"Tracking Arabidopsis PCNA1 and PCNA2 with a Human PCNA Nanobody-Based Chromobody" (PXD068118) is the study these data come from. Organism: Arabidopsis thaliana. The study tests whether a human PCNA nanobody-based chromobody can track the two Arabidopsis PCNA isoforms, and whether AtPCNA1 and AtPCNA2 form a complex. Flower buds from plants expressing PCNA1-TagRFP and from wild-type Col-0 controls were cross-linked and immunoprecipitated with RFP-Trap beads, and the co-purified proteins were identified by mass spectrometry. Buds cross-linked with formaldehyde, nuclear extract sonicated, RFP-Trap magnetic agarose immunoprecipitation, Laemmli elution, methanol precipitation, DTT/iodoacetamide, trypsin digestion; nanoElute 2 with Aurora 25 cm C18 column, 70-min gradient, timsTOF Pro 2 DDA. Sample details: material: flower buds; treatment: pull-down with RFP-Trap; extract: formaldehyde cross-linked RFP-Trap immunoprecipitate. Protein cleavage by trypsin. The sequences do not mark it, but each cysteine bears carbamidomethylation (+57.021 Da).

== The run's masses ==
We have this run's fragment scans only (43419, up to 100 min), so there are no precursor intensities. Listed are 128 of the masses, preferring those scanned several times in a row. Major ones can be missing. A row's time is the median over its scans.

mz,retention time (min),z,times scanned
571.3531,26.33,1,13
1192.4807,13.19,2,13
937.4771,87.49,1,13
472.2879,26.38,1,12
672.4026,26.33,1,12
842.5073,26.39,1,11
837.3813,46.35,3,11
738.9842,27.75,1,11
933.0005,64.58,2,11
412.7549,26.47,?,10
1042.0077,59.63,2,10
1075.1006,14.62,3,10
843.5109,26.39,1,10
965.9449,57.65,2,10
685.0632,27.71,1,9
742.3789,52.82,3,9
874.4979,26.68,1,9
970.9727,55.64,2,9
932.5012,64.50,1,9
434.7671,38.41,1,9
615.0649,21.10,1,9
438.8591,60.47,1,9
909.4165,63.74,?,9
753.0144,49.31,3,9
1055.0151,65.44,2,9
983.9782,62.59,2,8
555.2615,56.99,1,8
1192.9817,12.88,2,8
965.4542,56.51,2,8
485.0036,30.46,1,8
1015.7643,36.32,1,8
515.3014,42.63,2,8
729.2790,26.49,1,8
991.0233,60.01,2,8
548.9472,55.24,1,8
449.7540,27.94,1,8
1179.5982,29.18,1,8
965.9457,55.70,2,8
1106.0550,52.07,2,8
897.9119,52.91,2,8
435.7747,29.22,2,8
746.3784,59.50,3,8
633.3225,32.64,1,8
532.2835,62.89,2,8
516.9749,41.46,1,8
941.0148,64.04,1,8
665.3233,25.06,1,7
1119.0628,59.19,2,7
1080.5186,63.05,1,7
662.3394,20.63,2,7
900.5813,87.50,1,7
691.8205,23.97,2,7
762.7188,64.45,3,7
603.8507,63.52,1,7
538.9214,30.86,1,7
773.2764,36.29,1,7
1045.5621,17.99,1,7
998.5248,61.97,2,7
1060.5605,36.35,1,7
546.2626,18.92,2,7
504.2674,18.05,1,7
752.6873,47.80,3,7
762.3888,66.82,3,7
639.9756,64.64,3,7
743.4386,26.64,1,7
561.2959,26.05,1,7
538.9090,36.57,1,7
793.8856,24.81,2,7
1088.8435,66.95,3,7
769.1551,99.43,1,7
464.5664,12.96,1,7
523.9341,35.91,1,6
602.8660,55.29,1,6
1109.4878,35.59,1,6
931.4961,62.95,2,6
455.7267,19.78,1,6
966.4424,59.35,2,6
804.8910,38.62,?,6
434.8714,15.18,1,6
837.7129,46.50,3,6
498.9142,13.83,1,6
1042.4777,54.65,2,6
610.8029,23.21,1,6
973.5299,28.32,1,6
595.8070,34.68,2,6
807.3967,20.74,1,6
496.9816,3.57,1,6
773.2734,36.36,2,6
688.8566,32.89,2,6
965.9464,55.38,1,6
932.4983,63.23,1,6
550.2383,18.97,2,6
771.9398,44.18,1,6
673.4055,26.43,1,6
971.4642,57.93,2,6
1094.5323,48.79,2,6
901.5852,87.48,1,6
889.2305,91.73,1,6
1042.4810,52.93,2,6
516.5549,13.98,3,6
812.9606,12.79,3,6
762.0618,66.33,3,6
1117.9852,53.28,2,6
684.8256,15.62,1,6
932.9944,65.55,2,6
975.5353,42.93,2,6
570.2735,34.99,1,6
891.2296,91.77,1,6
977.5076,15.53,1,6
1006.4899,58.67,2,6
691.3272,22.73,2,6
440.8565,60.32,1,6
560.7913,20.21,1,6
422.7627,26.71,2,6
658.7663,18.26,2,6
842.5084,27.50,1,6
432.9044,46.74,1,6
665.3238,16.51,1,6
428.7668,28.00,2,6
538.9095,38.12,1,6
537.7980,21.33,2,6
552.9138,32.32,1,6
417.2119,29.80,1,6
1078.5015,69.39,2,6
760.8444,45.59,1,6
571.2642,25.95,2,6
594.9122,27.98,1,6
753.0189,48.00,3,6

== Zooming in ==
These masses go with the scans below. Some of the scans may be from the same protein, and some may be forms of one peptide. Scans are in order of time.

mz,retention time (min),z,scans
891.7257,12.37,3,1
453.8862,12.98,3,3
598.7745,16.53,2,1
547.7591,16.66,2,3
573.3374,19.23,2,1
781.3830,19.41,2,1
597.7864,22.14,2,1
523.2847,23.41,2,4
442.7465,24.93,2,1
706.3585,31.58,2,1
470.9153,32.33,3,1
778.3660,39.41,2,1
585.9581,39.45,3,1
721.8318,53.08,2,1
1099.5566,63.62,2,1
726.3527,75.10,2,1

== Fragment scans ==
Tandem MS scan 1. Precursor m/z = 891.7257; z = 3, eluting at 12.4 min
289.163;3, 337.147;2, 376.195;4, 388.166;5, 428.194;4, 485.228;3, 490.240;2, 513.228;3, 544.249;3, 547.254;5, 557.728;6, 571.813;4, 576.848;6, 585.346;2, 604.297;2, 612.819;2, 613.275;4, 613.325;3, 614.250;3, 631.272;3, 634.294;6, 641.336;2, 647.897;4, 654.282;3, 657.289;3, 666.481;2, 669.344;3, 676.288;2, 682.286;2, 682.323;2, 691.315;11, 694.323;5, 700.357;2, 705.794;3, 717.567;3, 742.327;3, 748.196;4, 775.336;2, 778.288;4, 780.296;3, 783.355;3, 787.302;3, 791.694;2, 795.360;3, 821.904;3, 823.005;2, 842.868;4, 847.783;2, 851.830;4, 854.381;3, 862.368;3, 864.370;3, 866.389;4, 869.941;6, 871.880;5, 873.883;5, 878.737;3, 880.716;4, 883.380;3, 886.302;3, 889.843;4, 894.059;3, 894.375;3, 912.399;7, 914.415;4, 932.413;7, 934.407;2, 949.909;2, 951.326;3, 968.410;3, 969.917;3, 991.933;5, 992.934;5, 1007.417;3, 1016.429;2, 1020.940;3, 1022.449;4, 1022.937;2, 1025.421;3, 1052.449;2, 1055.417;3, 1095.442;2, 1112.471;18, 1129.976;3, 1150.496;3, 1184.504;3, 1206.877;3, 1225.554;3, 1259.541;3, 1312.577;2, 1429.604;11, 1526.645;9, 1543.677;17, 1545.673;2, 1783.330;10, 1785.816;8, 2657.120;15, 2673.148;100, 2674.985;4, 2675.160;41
Matched peaks:
* 2673.148 = parent+
* 376.195 = y4+
* 289.163 = y3+
* 894.375 = y17++
* 1184.504 = b21-NH3++
* 544.249 = b10++
* 864.370 = y8+
* 682.323 = b5+
Best hit: QRSFYGFGSGSNSYN[Deamidated]RGYMHSGGR 50%; or QRSFYGFGSGSN[Deamidated]SYNRGYMHSGGR 20%; or another sequence or form 30%

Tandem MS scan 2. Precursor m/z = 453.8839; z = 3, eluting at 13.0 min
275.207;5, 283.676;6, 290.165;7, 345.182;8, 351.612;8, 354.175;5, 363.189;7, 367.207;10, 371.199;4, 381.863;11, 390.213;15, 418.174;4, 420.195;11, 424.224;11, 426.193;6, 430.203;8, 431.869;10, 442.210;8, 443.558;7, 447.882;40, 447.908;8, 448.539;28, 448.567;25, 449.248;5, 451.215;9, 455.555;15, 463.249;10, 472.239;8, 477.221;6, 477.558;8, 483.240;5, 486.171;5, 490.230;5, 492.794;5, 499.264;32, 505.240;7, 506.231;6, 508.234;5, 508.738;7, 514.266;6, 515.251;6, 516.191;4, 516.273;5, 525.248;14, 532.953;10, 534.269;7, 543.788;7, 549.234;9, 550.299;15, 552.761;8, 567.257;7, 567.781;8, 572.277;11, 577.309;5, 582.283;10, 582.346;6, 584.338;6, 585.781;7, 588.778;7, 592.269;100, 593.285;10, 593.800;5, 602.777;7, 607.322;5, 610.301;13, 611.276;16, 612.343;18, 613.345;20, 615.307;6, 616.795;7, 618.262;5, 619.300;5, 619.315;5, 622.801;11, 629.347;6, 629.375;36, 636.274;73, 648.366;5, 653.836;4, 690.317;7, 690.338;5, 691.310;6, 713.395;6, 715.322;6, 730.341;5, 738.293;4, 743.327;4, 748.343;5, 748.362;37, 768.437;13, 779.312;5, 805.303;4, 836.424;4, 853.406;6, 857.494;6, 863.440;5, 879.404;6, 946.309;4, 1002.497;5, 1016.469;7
Matched peaks:
* 636.274 = y5+
* 447.882 = parent-H2O+++
* 611.276 = b5+
* 572.277 = y9++
* 622.801 = y10++
* 420.195 = y3+
* 549.234 = y4+
* 345.182 = b3+
* 354.175 = b6-NH3++
* 618.262 = y5-H2O+
* 508.234 = y8++
Best hit: N[Deamidated]TKHEISEMNR 90%; or NTKHEISEMNR selected as M+1 5%
Either deamidation, or the instrument picked a heavier isotope.

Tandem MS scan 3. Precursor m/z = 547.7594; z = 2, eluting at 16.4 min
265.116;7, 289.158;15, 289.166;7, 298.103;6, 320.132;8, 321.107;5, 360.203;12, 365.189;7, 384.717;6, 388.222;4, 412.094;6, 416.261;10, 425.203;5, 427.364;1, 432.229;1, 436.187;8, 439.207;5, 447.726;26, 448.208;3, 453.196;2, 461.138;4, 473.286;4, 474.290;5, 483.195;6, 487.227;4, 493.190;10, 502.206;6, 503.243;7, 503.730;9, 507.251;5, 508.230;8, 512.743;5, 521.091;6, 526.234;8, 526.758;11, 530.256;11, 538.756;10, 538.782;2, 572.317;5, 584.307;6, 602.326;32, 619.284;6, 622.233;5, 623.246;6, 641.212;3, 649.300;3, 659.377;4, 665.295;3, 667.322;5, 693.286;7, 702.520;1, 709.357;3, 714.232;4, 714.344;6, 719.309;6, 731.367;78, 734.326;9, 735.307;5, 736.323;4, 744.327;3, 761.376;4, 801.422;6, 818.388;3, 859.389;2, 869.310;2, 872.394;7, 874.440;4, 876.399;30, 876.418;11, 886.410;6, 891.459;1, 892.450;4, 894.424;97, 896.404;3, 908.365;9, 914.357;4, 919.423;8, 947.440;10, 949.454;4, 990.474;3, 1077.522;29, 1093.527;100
Matched peaks:
* 894.424 = y7+
* 731.367 = y6+
* 602.326 = y5+
* 447.726 = y7++
* 289.158 = y2+
* 360.203 = y3+
* 876.418 = y7-H2O+
* 538.756 = parent-H2O++
* 493.190 = b4+
* 503.730 = y8-NH3++
* 503.243 = y8-H2O++
* 714.344 = y6-NH3+
* 584.307 = y5-H2O+
* 439.207 = y7-NH3++
* 735.307 = b6+
* 622.233 = b5+
* 473.286 = y4+
Best hit: AQ[Deamidated]YEEIANR 98%

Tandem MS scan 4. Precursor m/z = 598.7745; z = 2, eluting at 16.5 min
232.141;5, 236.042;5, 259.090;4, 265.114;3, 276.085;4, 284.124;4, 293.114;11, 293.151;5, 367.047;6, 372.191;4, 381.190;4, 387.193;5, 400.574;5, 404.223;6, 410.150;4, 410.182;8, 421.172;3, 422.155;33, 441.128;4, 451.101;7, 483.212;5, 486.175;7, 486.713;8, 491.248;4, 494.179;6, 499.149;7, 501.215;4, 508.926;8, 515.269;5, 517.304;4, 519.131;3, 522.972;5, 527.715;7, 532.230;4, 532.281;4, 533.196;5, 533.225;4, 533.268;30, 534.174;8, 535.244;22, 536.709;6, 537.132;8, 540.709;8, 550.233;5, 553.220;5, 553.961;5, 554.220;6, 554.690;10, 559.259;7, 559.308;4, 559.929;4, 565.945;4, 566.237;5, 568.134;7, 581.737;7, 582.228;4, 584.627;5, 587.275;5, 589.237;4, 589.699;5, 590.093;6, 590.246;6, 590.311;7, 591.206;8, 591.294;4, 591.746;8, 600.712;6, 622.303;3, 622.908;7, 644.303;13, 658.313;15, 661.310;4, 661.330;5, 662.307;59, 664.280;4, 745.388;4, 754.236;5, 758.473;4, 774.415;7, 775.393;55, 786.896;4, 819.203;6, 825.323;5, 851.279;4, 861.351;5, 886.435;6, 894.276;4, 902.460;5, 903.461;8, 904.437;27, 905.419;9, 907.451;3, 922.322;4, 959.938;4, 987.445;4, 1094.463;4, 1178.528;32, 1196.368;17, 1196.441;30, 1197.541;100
Matched peaks:
* 662.307 = y6+
* 775.393 = y7+
* 422.155 = b3+
* 533.268 = y5+
* 904.437 = y8+
* 535.244 = b4+
* 644.303 = y6-H2O+
* 293.114 = b2+
* 404.223 = y4+
* 886.435 = y8-H2O+
* 387.193 = y4-NH3+
* 232.141 = y2+
* 501.215 = EELQ[Deamidated] internal
* 664.280 = b5+
* 265.114 = a2+
Best hit: YEELQ[Deamidated]Q[Deamidated]TAGR 99%

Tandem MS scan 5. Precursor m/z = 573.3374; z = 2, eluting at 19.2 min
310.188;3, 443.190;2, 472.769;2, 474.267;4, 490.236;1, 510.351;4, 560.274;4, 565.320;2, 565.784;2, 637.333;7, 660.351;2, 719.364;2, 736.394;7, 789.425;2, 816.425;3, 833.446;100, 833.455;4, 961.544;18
Matched peaks:
* 961.544 = y8+
* 736.394 = y6+
* 637.333 = y5+
* 833.455 = y7+
* 474.267 = y4+
* 560.274 = PVYEA internal
* 816.425 = y7-NH3+
* 472.769 = y8-NH3++
* 719.364 = y6-NH3+
Best hit: LAKPVYEAVR 99%

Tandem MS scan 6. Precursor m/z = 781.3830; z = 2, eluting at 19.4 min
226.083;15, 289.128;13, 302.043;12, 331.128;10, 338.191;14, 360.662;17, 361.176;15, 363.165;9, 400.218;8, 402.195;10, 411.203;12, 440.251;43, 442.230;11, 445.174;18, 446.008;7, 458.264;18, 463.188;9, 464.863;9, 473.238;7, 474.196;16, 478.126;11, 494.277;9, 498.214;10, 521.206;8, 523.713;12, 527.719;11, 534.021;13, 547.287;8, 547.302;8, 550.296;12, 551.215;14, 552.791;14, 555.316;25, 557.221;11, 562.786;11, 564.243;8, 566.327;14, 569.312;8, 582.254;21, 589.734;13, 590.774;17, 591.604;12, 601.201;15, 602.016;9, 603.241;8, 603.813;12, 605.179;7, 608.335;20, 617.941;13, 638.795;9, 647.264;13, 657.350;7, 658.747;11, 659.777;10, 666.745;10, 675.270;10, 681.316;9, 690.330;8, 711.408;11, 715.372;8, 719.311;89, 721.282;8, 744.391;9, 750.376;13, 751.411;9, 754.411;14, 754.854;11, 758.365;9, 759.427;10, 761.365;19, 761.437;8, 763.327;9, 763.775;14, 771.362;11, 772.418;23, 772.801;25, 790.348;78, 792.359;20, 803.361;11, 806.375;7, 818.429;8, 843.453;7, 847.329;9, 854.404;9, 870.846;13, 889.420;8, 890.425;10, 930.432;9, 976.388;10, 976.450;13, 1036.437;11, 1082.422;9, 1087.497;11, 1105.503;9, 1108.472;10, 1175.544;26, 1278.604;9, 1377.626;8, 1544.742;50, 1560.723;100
Matched peaks:
* 719.311 = y6+
* 790.348 = y7+
* 440.251 = b5-H2O+
* 1175.544 = y11+
* 772.418 = b8+
* 458.264 = b5+
* 754.411 = b8-H2O+
* 976.450 = y9+
* 402.195 = TTAQ internal
* 638.795 = y12++
* 1377.626 = y13+
* 889.420 = y8+
* 521.206 = y4+
* 843.453 = b9+
Best hit: AITTAQSVAPTACDR 99%

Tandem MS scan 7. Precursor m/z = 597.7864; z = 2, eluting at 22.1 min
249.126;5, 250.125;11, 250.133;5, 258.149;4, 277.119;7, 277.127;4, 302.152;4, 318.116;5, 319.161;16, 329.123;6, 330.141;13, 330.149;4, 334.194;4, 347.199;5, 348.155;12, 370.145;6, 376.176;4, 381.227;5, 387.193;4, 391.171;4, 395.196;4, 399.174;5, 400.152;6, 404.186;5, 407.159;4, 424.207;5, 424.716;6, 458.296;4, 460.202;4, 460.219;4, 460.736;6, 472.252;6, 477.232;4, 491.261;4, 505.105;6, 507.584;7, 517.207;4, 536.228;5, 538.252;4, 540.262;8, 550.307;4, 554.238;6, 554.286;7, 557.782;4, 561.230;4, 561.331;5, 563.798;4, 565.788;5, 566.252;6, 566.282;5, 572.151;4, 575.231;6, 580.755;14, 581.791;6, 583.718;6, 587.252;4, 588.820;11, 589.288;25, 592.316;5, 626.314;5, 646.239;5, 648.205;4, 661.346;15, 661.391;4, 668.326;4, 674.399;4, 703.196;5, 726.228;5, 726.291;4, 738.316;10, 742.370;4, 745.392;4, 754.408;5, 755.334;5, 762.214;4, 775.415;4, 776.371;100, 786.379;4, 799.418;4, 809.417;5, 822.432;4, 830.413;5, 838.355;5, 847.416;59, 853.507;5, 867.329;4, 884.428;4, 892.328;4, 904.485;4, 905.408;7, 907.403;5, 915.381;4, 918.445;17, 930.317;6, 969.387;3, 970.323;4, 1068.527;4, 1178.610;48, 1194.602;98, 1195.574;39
Matched peaks:
* 776.371 = y8+
* 847.416 = y9+
* 918.445 = y10+
* 319.161 = y3+
* 661.346 = y7+
* 330.141 = b3-H2O+
* 348.155 = b3+
* 277.119 = b2+
* 249.126 = a2+
* 424.207 = y9++
* 376.176 = y4+
* 460.202 = y5-NH3+
* 587.252 = b6-H2O+
* 477.232 = y5+
Best hit: EFAAN[Deamidated]AITGDGK 99%

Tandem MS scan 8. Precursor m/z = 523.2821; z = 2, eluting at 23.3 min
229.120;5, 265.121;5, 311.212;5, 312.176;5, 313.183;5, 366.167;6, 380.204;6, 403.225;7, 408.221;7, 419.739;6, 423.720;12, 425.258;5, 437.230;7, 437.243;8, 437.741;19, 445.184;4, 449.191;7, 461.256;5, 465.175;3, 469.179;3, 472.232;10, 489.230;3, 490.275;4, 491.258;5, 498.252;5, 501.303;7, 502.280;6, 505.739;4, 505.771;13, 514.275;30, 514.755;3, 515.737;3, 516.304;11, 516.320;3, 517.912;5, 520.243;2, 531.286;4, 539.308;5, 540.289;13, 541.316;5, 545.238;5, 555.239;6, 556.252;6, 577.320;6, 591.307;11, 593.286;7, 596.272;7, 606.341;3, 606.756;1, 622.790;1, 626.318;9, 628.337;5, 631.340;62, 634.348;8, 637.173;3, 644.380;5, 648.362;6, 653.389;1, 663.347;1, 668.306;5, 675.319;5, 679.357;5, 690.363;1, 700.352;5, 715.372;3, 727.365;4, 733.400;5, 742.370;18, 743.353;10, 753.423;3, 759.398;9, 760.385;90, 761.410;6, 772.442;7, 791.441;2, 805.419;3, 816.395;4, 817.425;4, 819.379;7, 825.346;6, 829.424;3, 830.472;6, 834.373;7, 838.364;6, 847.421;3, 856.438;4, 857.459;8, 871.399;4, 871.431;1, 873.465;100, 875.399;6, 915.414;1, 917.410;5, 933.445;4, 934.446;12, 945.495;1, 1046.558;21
Matched peaks:
* 873.465 = y7+
* 760.385 = y6+
* 631.340 = y5+
* 514.275 = parent-H2O++
* 742.370 = y6-H2O+
* 743.353 = y6-NH3+
* 437.243 = y7++
* 403.225 = y3+
* 229.120 = DL internal
* 856.438 = y7-NH3+
* 516.320 = y4+
* 871.431 = b8+
Best hit: ATLEDLDLR 85%; or another sequence or form 15%

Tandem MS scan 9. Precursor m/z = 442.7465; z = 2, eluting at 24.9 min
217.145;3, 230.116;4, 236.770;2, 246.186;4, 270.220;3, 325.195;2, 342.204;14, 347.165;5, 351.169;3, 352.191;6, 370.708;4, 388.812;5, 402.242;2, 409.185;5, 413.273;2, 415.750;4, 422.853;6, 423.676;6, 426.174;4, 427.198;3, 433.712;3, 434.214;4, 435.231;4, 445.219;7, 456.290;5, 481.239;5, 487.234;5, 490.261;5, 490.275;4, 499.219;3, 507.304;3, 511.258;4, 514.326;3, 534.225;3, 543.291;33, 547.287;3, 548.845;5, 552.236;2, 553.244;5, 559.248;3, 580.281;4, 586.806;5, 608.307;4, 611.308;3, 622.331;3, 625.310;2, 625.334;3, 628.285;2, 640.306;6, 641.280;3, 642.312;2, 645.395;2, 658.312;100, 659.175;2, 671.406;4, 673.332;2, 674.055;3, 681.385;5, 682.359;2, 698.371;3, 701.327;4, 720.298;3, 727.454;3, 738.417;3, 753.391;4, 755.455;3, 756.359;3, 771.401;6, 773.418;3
Matched peaks:
* 658.312 = y6+
* 543.291 = y5+
* 342.204 = b3+
* 771.401 = y7+
* 640.306 = y6-H2O+
* 347.165 = y3+
* 753.391 = y7-H2O+
* 641.280 = y6-NH3+
* 427.198 = y4-NH3+
Best hit: LIDVPN[Deamidated]GR 85%; or another sequence or form 15%

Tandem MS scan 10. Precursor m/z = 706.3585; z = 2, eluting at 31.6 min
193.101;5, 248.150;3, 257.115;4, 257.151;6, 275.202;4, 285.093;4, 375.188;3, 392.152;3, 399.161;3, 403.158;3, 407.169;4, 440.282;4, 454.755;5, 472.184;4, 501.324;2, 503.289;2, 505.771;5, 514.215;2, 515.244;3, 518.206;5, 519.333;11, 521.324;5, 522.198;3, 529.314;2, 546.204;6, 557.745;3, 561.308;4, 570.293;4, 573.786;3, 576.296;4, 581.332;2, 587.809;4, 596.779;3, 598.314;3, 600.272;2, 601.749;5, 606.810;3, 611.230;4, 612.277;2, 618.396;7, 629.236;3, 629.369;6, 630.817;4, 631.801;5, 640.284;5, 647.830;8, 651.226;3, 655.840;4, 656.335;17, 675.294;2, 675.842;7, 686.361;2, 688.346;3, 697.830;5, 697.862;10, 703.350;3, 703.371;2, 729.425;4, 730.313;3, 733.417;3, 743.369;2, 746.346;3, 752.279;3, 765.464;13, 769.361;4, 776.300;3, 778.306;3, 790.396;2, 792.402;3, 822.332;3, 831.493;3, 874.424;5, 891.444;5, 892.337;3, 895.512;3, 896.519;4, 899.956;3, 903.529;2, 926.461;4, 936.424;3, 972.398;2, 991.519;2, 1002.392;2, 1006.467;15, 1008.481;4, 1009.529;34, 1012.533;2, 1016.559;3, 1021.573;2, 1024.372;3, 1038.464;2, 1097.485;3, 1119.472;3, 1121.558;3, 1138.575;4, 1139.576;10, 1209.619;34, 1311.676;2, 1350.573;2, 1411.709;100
Matched peaks:
* 1411.709 = parent+
* 1009.529 = y8+
* 1209.619 = y10+
* 765.464 = y6+
* 519.333 = y4+
* 618.396 = y5+
* 518.206 = b5+
* 655.840 = y11++
* 1138.575 = y9+
* 275.202 = y2+
* 776.300 = b7-H2O+
* 1121.558 = y9-NH3+
* 629.236 = b6-H2O+
* 991.519 = y8-H2O+
Best hit: TTAEN[Deamidated]EFVMLKK 99%

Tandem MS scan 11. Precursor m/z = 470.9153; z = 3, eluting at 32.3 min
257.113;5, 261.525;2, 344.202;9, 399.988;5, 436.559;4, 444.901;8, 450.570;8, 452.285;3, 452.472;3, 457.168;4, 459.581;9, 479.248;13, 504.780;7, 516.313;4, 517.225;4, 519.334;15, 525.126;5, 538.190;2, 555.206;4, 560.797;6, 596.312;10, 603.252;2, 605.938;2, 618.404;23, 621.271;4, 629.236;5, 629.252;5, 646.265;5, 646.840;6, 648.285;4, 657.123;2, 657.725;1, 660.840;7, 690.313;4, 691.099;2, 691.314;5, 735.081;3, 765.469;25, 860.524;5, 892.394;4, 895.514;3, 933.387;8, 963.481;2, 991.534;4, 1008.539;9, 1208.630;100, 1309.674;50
Compared with scan 10, the neutral mass is about 0.98 Da lighter. The peaks in common include that scan's y4+, y5+ and y6+. Shifted by that mass: scan 10's b5+ to 517.225, y8+ to 1008.539, y10+ to 1208.630.
Matched peaks:
* 1208.630 = y10+
* 1309.674 = y11+
* 765.469 = y6+
* 618.404 = y5+
* 519.334 = y4+
* 596.312 = y10-NH3++
* 1008.539 = y8+
* 344.202 = VML internal
* 504.780 = y8++
* 646.840 = y11-NH3++
* 560.797 = y9-NH3++
* 629.236 = b6-NH3+
* 646.265 = b6+
* 517.225 = b5+
* 991.534 = y8-NH3+
* 892.394 = b8+
Best hit: TTAENEFVMLKK 99%

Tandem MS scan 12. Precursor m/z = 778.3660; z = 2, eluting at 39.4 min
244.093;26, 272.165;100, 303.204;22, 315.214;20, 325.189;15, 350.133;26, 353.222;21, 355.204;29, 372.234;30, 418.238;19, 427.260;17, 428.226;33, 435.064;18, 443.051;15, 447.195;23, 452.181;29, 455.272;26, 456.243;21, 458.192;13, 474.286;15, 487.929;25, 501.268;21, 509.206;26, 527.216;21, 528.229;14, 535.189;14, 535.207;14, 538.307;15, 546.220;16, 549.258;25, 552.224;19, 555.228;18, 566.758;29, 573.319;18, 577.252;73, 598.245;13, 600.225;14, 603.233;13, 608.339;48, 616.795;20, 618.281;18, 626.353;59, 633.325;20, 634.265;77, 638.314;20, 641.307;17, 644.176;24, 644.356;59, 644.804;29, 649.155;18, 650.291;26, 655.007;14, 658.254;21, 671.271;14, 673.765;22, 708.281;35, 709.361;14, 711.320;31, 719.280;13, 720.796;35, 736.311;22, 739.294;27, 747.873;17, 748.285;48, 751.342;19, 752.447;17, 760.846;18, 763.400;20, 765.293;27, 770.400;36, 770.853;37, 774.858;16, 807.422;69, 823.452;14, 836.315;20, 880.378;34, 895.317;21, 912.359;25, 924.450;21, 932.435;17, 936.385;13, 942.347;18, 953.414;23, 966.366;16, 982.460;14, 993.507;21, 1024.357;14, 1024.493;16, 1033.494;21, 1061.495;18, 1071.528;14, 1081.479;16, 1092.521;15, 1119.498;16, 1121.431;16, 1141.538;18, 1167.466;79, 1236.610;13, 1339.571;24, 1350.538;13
Matched peaks:
* 272.165 = b3+
* 1167.466 = y11-H2O+
* 634.265 = y6+
* 807.422 = b8+
* 626.353 = b7-H2O+
* 644.356 = b7+
* 350.133 = AYD internal
* 912.359 = y8+
* 895.317 = y8-NH3+
* 353.222 = b4-H2O+
* 573.319 = b6+
* 966.366 = y9-NH3+
* 535.207 = y5+
Best hit: SALVTTAYDVENSGE 55%; or another sequence or form 45%

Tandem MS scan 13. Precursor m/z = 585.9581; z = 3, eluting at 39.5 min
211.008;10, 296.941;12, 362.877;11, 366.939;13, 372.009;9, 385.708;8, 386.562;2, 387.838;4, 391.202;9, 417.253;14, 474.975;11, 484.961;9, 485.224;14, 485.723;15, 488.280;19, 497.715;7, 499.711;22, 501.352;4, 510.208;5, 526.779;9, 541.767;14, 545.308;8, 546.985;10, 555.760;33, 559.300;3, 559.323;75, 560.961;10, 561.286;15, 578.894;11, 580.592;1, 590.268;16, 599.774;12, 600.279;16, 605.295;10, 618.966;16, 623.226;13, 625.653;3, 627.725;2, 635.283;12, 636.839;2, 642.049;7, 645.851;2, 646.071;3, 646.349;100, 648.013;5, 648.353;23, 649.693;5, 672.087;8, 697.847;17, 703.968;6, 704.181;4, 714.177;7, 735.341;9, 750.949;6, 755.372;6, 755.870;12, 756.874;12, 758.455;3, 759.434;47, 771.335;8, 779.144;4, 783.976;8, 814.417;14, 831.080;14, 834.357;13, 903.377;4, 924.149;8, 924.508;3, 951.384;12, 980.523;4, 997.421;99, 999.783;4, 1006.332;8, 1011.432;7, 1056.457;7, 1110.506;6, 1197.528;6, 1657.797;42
Matched peaks:
* 646.349 = y6+
* 997.421 = b9+
* 759.434 = y7+
* 488.280 = y4+
* 1110.506 = b10+
Best hit: EFGM[Oxidation]SVTTQLASIEAR 90%

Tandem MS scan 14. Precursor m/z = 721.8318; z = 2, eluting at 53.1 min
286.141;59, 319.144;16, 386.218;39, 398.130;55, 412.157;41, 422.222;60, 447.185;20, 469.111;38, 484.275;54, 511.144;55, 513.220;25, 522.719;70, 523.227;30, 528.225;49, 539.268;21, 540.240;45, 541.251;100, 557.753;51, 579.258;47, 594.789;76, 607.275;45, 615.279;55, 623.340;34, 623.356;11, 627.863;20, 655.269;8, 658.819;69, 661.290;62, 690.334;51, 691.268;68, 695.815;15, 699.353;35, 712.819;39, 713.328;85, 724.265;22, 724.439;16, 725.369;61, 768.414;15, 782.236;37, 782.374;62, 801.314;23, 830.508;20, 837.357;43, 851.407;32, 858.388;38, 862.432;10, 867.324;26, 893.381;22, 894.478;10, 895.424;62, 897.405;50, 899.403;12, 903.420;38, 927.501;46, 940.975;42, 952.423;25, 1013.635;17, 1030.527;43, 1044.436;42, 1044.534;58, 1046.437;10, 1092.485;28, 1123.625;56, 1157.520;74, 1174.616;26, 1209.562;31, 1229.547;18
Matched peaks:
* 713.328 = parent-NH3++
* 1157.520 = y9+
* 522.719 = y8++
* 782.374 = y6+
* 661.290 = b6+
* 286.141 = b3+
* 897.405 = y7+
* 579.258 = y9++
* 540.240 = y4+
* 1044.436 = y8+
* 712.819 = parent-H2O++
* 903.420 = b8+
* 523.227 = y4-NH3+
Best hit: VDALM[Oxidation]DEIN[Deamidated]FMK 35%; or another sequence or form 65%

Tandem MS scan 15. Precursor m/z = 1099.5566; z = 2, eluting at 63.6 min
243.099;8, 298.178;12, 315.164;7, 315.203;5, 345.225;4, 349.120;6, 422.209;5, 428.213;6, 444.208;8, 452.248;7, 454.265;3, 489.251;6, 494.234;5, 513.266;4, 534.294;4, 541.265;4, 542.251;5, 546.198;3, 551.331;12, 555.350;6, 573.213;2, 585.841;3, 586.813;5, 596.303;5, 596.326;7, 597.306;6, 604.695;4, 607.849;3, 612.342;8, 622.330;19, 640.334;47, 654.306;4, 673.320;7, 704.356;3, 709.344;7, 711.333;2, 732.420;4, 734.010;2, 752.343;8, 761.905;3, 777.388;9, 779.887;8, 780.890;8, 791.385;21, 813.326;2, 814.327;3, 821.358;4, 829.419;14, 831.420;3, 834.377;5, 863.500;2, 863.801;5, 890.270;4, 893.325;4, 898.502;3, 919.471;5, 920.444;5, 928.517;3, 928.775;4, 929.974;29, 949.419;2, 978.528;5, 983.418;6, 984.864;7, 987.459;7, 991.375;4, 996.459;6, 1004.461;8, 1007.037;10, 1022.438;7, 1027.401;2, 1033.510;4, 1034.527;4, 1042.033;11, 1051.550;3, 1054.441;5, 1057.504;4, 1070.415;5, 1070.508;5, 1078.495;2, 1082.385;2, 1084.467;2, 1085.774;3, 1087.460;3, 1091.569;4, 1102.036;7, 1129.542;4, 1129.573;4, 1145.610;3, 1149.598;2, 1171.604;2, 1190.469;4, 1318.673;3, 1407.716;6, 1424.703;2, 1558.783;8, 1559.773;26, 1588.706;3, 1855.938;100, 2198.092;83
Matched peaks:
* 1855.938 = y18+
* 2198.092 = parent+
* 640.334 = b7+
* 791.385 = y7+
* 622.330 = b7-H2O+
* 829.419 = y16++
* 298.178 = VPT internal
* 1042.033 = y21++
* 777.388 = b9-NH3+
* 779.887 = y15++
* 1558.783 = y15+
* 452.248 = PTVPG internal
* 996.459 = b11+
* 1407.716 = b15+
* 422.209 = b5-H2O+
* 919.471 = y18-H2O++
* 345.225 = y3+
* 541.265 = b6+
* 513.266 = a6+
* 1033.510 = y21-NH3++
* 1145.610 = y10+
* 704.356 = y6+
Best hit: N[Deamidated]AGVPTVPGSDGLLQSTEEAVR 50%; or another sequence or form 50%

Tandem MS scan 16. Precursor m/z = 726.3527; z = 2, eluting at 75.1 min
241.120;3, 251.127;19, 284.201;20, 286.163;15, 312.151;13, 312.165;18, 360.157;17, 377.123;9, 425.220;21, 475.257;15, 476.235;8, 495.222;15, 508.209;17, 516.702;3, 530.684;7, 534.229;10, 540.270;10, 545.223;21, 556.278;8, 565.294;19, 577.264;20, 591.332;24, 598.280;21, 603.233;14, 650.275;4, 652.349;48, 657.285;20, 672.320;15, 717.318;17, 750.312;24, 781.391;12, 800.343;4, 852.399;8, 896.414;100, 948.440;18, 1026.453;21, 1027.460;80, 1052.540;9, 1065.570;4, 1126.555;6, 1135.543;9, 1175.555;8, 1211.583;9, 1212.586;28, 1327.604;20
Matched peaks:
* 896.414 = y7+
* 1027.460 = b9+
* 652.349 = y5+
* 425.220 = y3+
* 360.157 = LMD internal
* 312.151 = b3+
* 781.391 = y6+
* 1211.583 = y10+
* 556.278 = b5+
* 800.343 = b7+
* 241.120 = b2+
Best hit: [Delta:H(2)C(2)]-VDALMDEINFMK 85%; or another sequence or form 15%

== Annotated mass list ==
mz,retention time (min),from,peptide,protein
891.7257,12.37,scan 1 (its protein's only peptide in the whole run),QRSFYGFGSGSNSYN[Deamidated]RGYMHSGGR (only a guess),"YTH domain-containing family protein (A0A384LL64), if the peptide is right (rests on one peptide)"
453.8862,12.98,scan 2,N[Deamidated]TKHEISEMNR,"KRT5 of Homo sapiens (or a close relative), a contaminant"
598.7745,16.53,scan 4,YEELQ[Deamidated]Q[Deamidated]TAGR,"KRT5 of Homo sapiens (or a close relative), a contaminant"
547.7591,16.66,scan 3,AQ[Deamidated]YEEIANR,"KRT5 of Homo sapiens (or a close relative), a contaminant"
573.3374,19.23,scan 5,LAKPVYEAVR,MOJ9.20
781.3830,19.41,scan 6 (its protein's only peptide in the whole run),AITTAQSVAPTACDR,AHASS2 (rests on one peptide)
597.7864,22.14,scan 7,EFAAN[Deamidated]AITGDGK,SBT1.4
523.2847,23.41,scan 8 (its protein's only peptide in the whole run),ATLEDLDLR,Aminopeptidase (Q9LT83) (rests on one peptide)
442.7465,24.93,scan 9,LIDVPN[Deamidated]GR,MOJ9.20
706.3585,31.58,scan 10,TTAEN[Deamidated]EFVMLKK,"KRT5 of Homo sapiens (or a close relative), a contaminant"
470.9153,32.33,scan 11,TTAENEFVMLKK,"KRT5 of Homo sapiens (or a close relative), a contaminant"
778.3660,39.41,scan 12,SALVTTAYDVENSGE (uncertain),"SBT1.4, if the peptide is right"
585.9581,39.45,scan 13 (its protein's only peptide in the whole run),EFGM[Oxidation]SVTTQLASIEAR,AGO5 (rests on one peptide)
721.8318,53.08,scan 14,VDALM[Oxidation]DEIN[Deamidated]FMK (only a guess),"KRT5 of Homo sapiens (or a close relative), a contaminant, if the peptide is right"
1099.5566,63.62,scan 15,N[Deamidated]AGVPTVPGSDGLLQSTEEAVR (only a guess),"CAC2, if the peptide is right"
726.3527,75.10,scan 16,[Delta:H(2)C(2)]-VDALMDEINFMK,"KRT5 of Homo sapiens (or a close relative), a contaminant"

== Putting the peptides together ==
- Scans 2, 3, 4, 10, 11 and 16: 5 peptides of Keratin, type II cytoskeletal 5 (KRT5, P13647, Homo sapiens), a common contaminant. These scans cover residues 266-277, 293-304, 344-352, 365-374 and 381-391 of its 590 residues. Scan 14 may belong here too.
- Scans 5 and 9: 2 peptides of Eukaryotic aspartyl protease family protein (MOJ9.20, F4K5B9). These scans cover residues 342-351 and 439-446 of its 455 residues.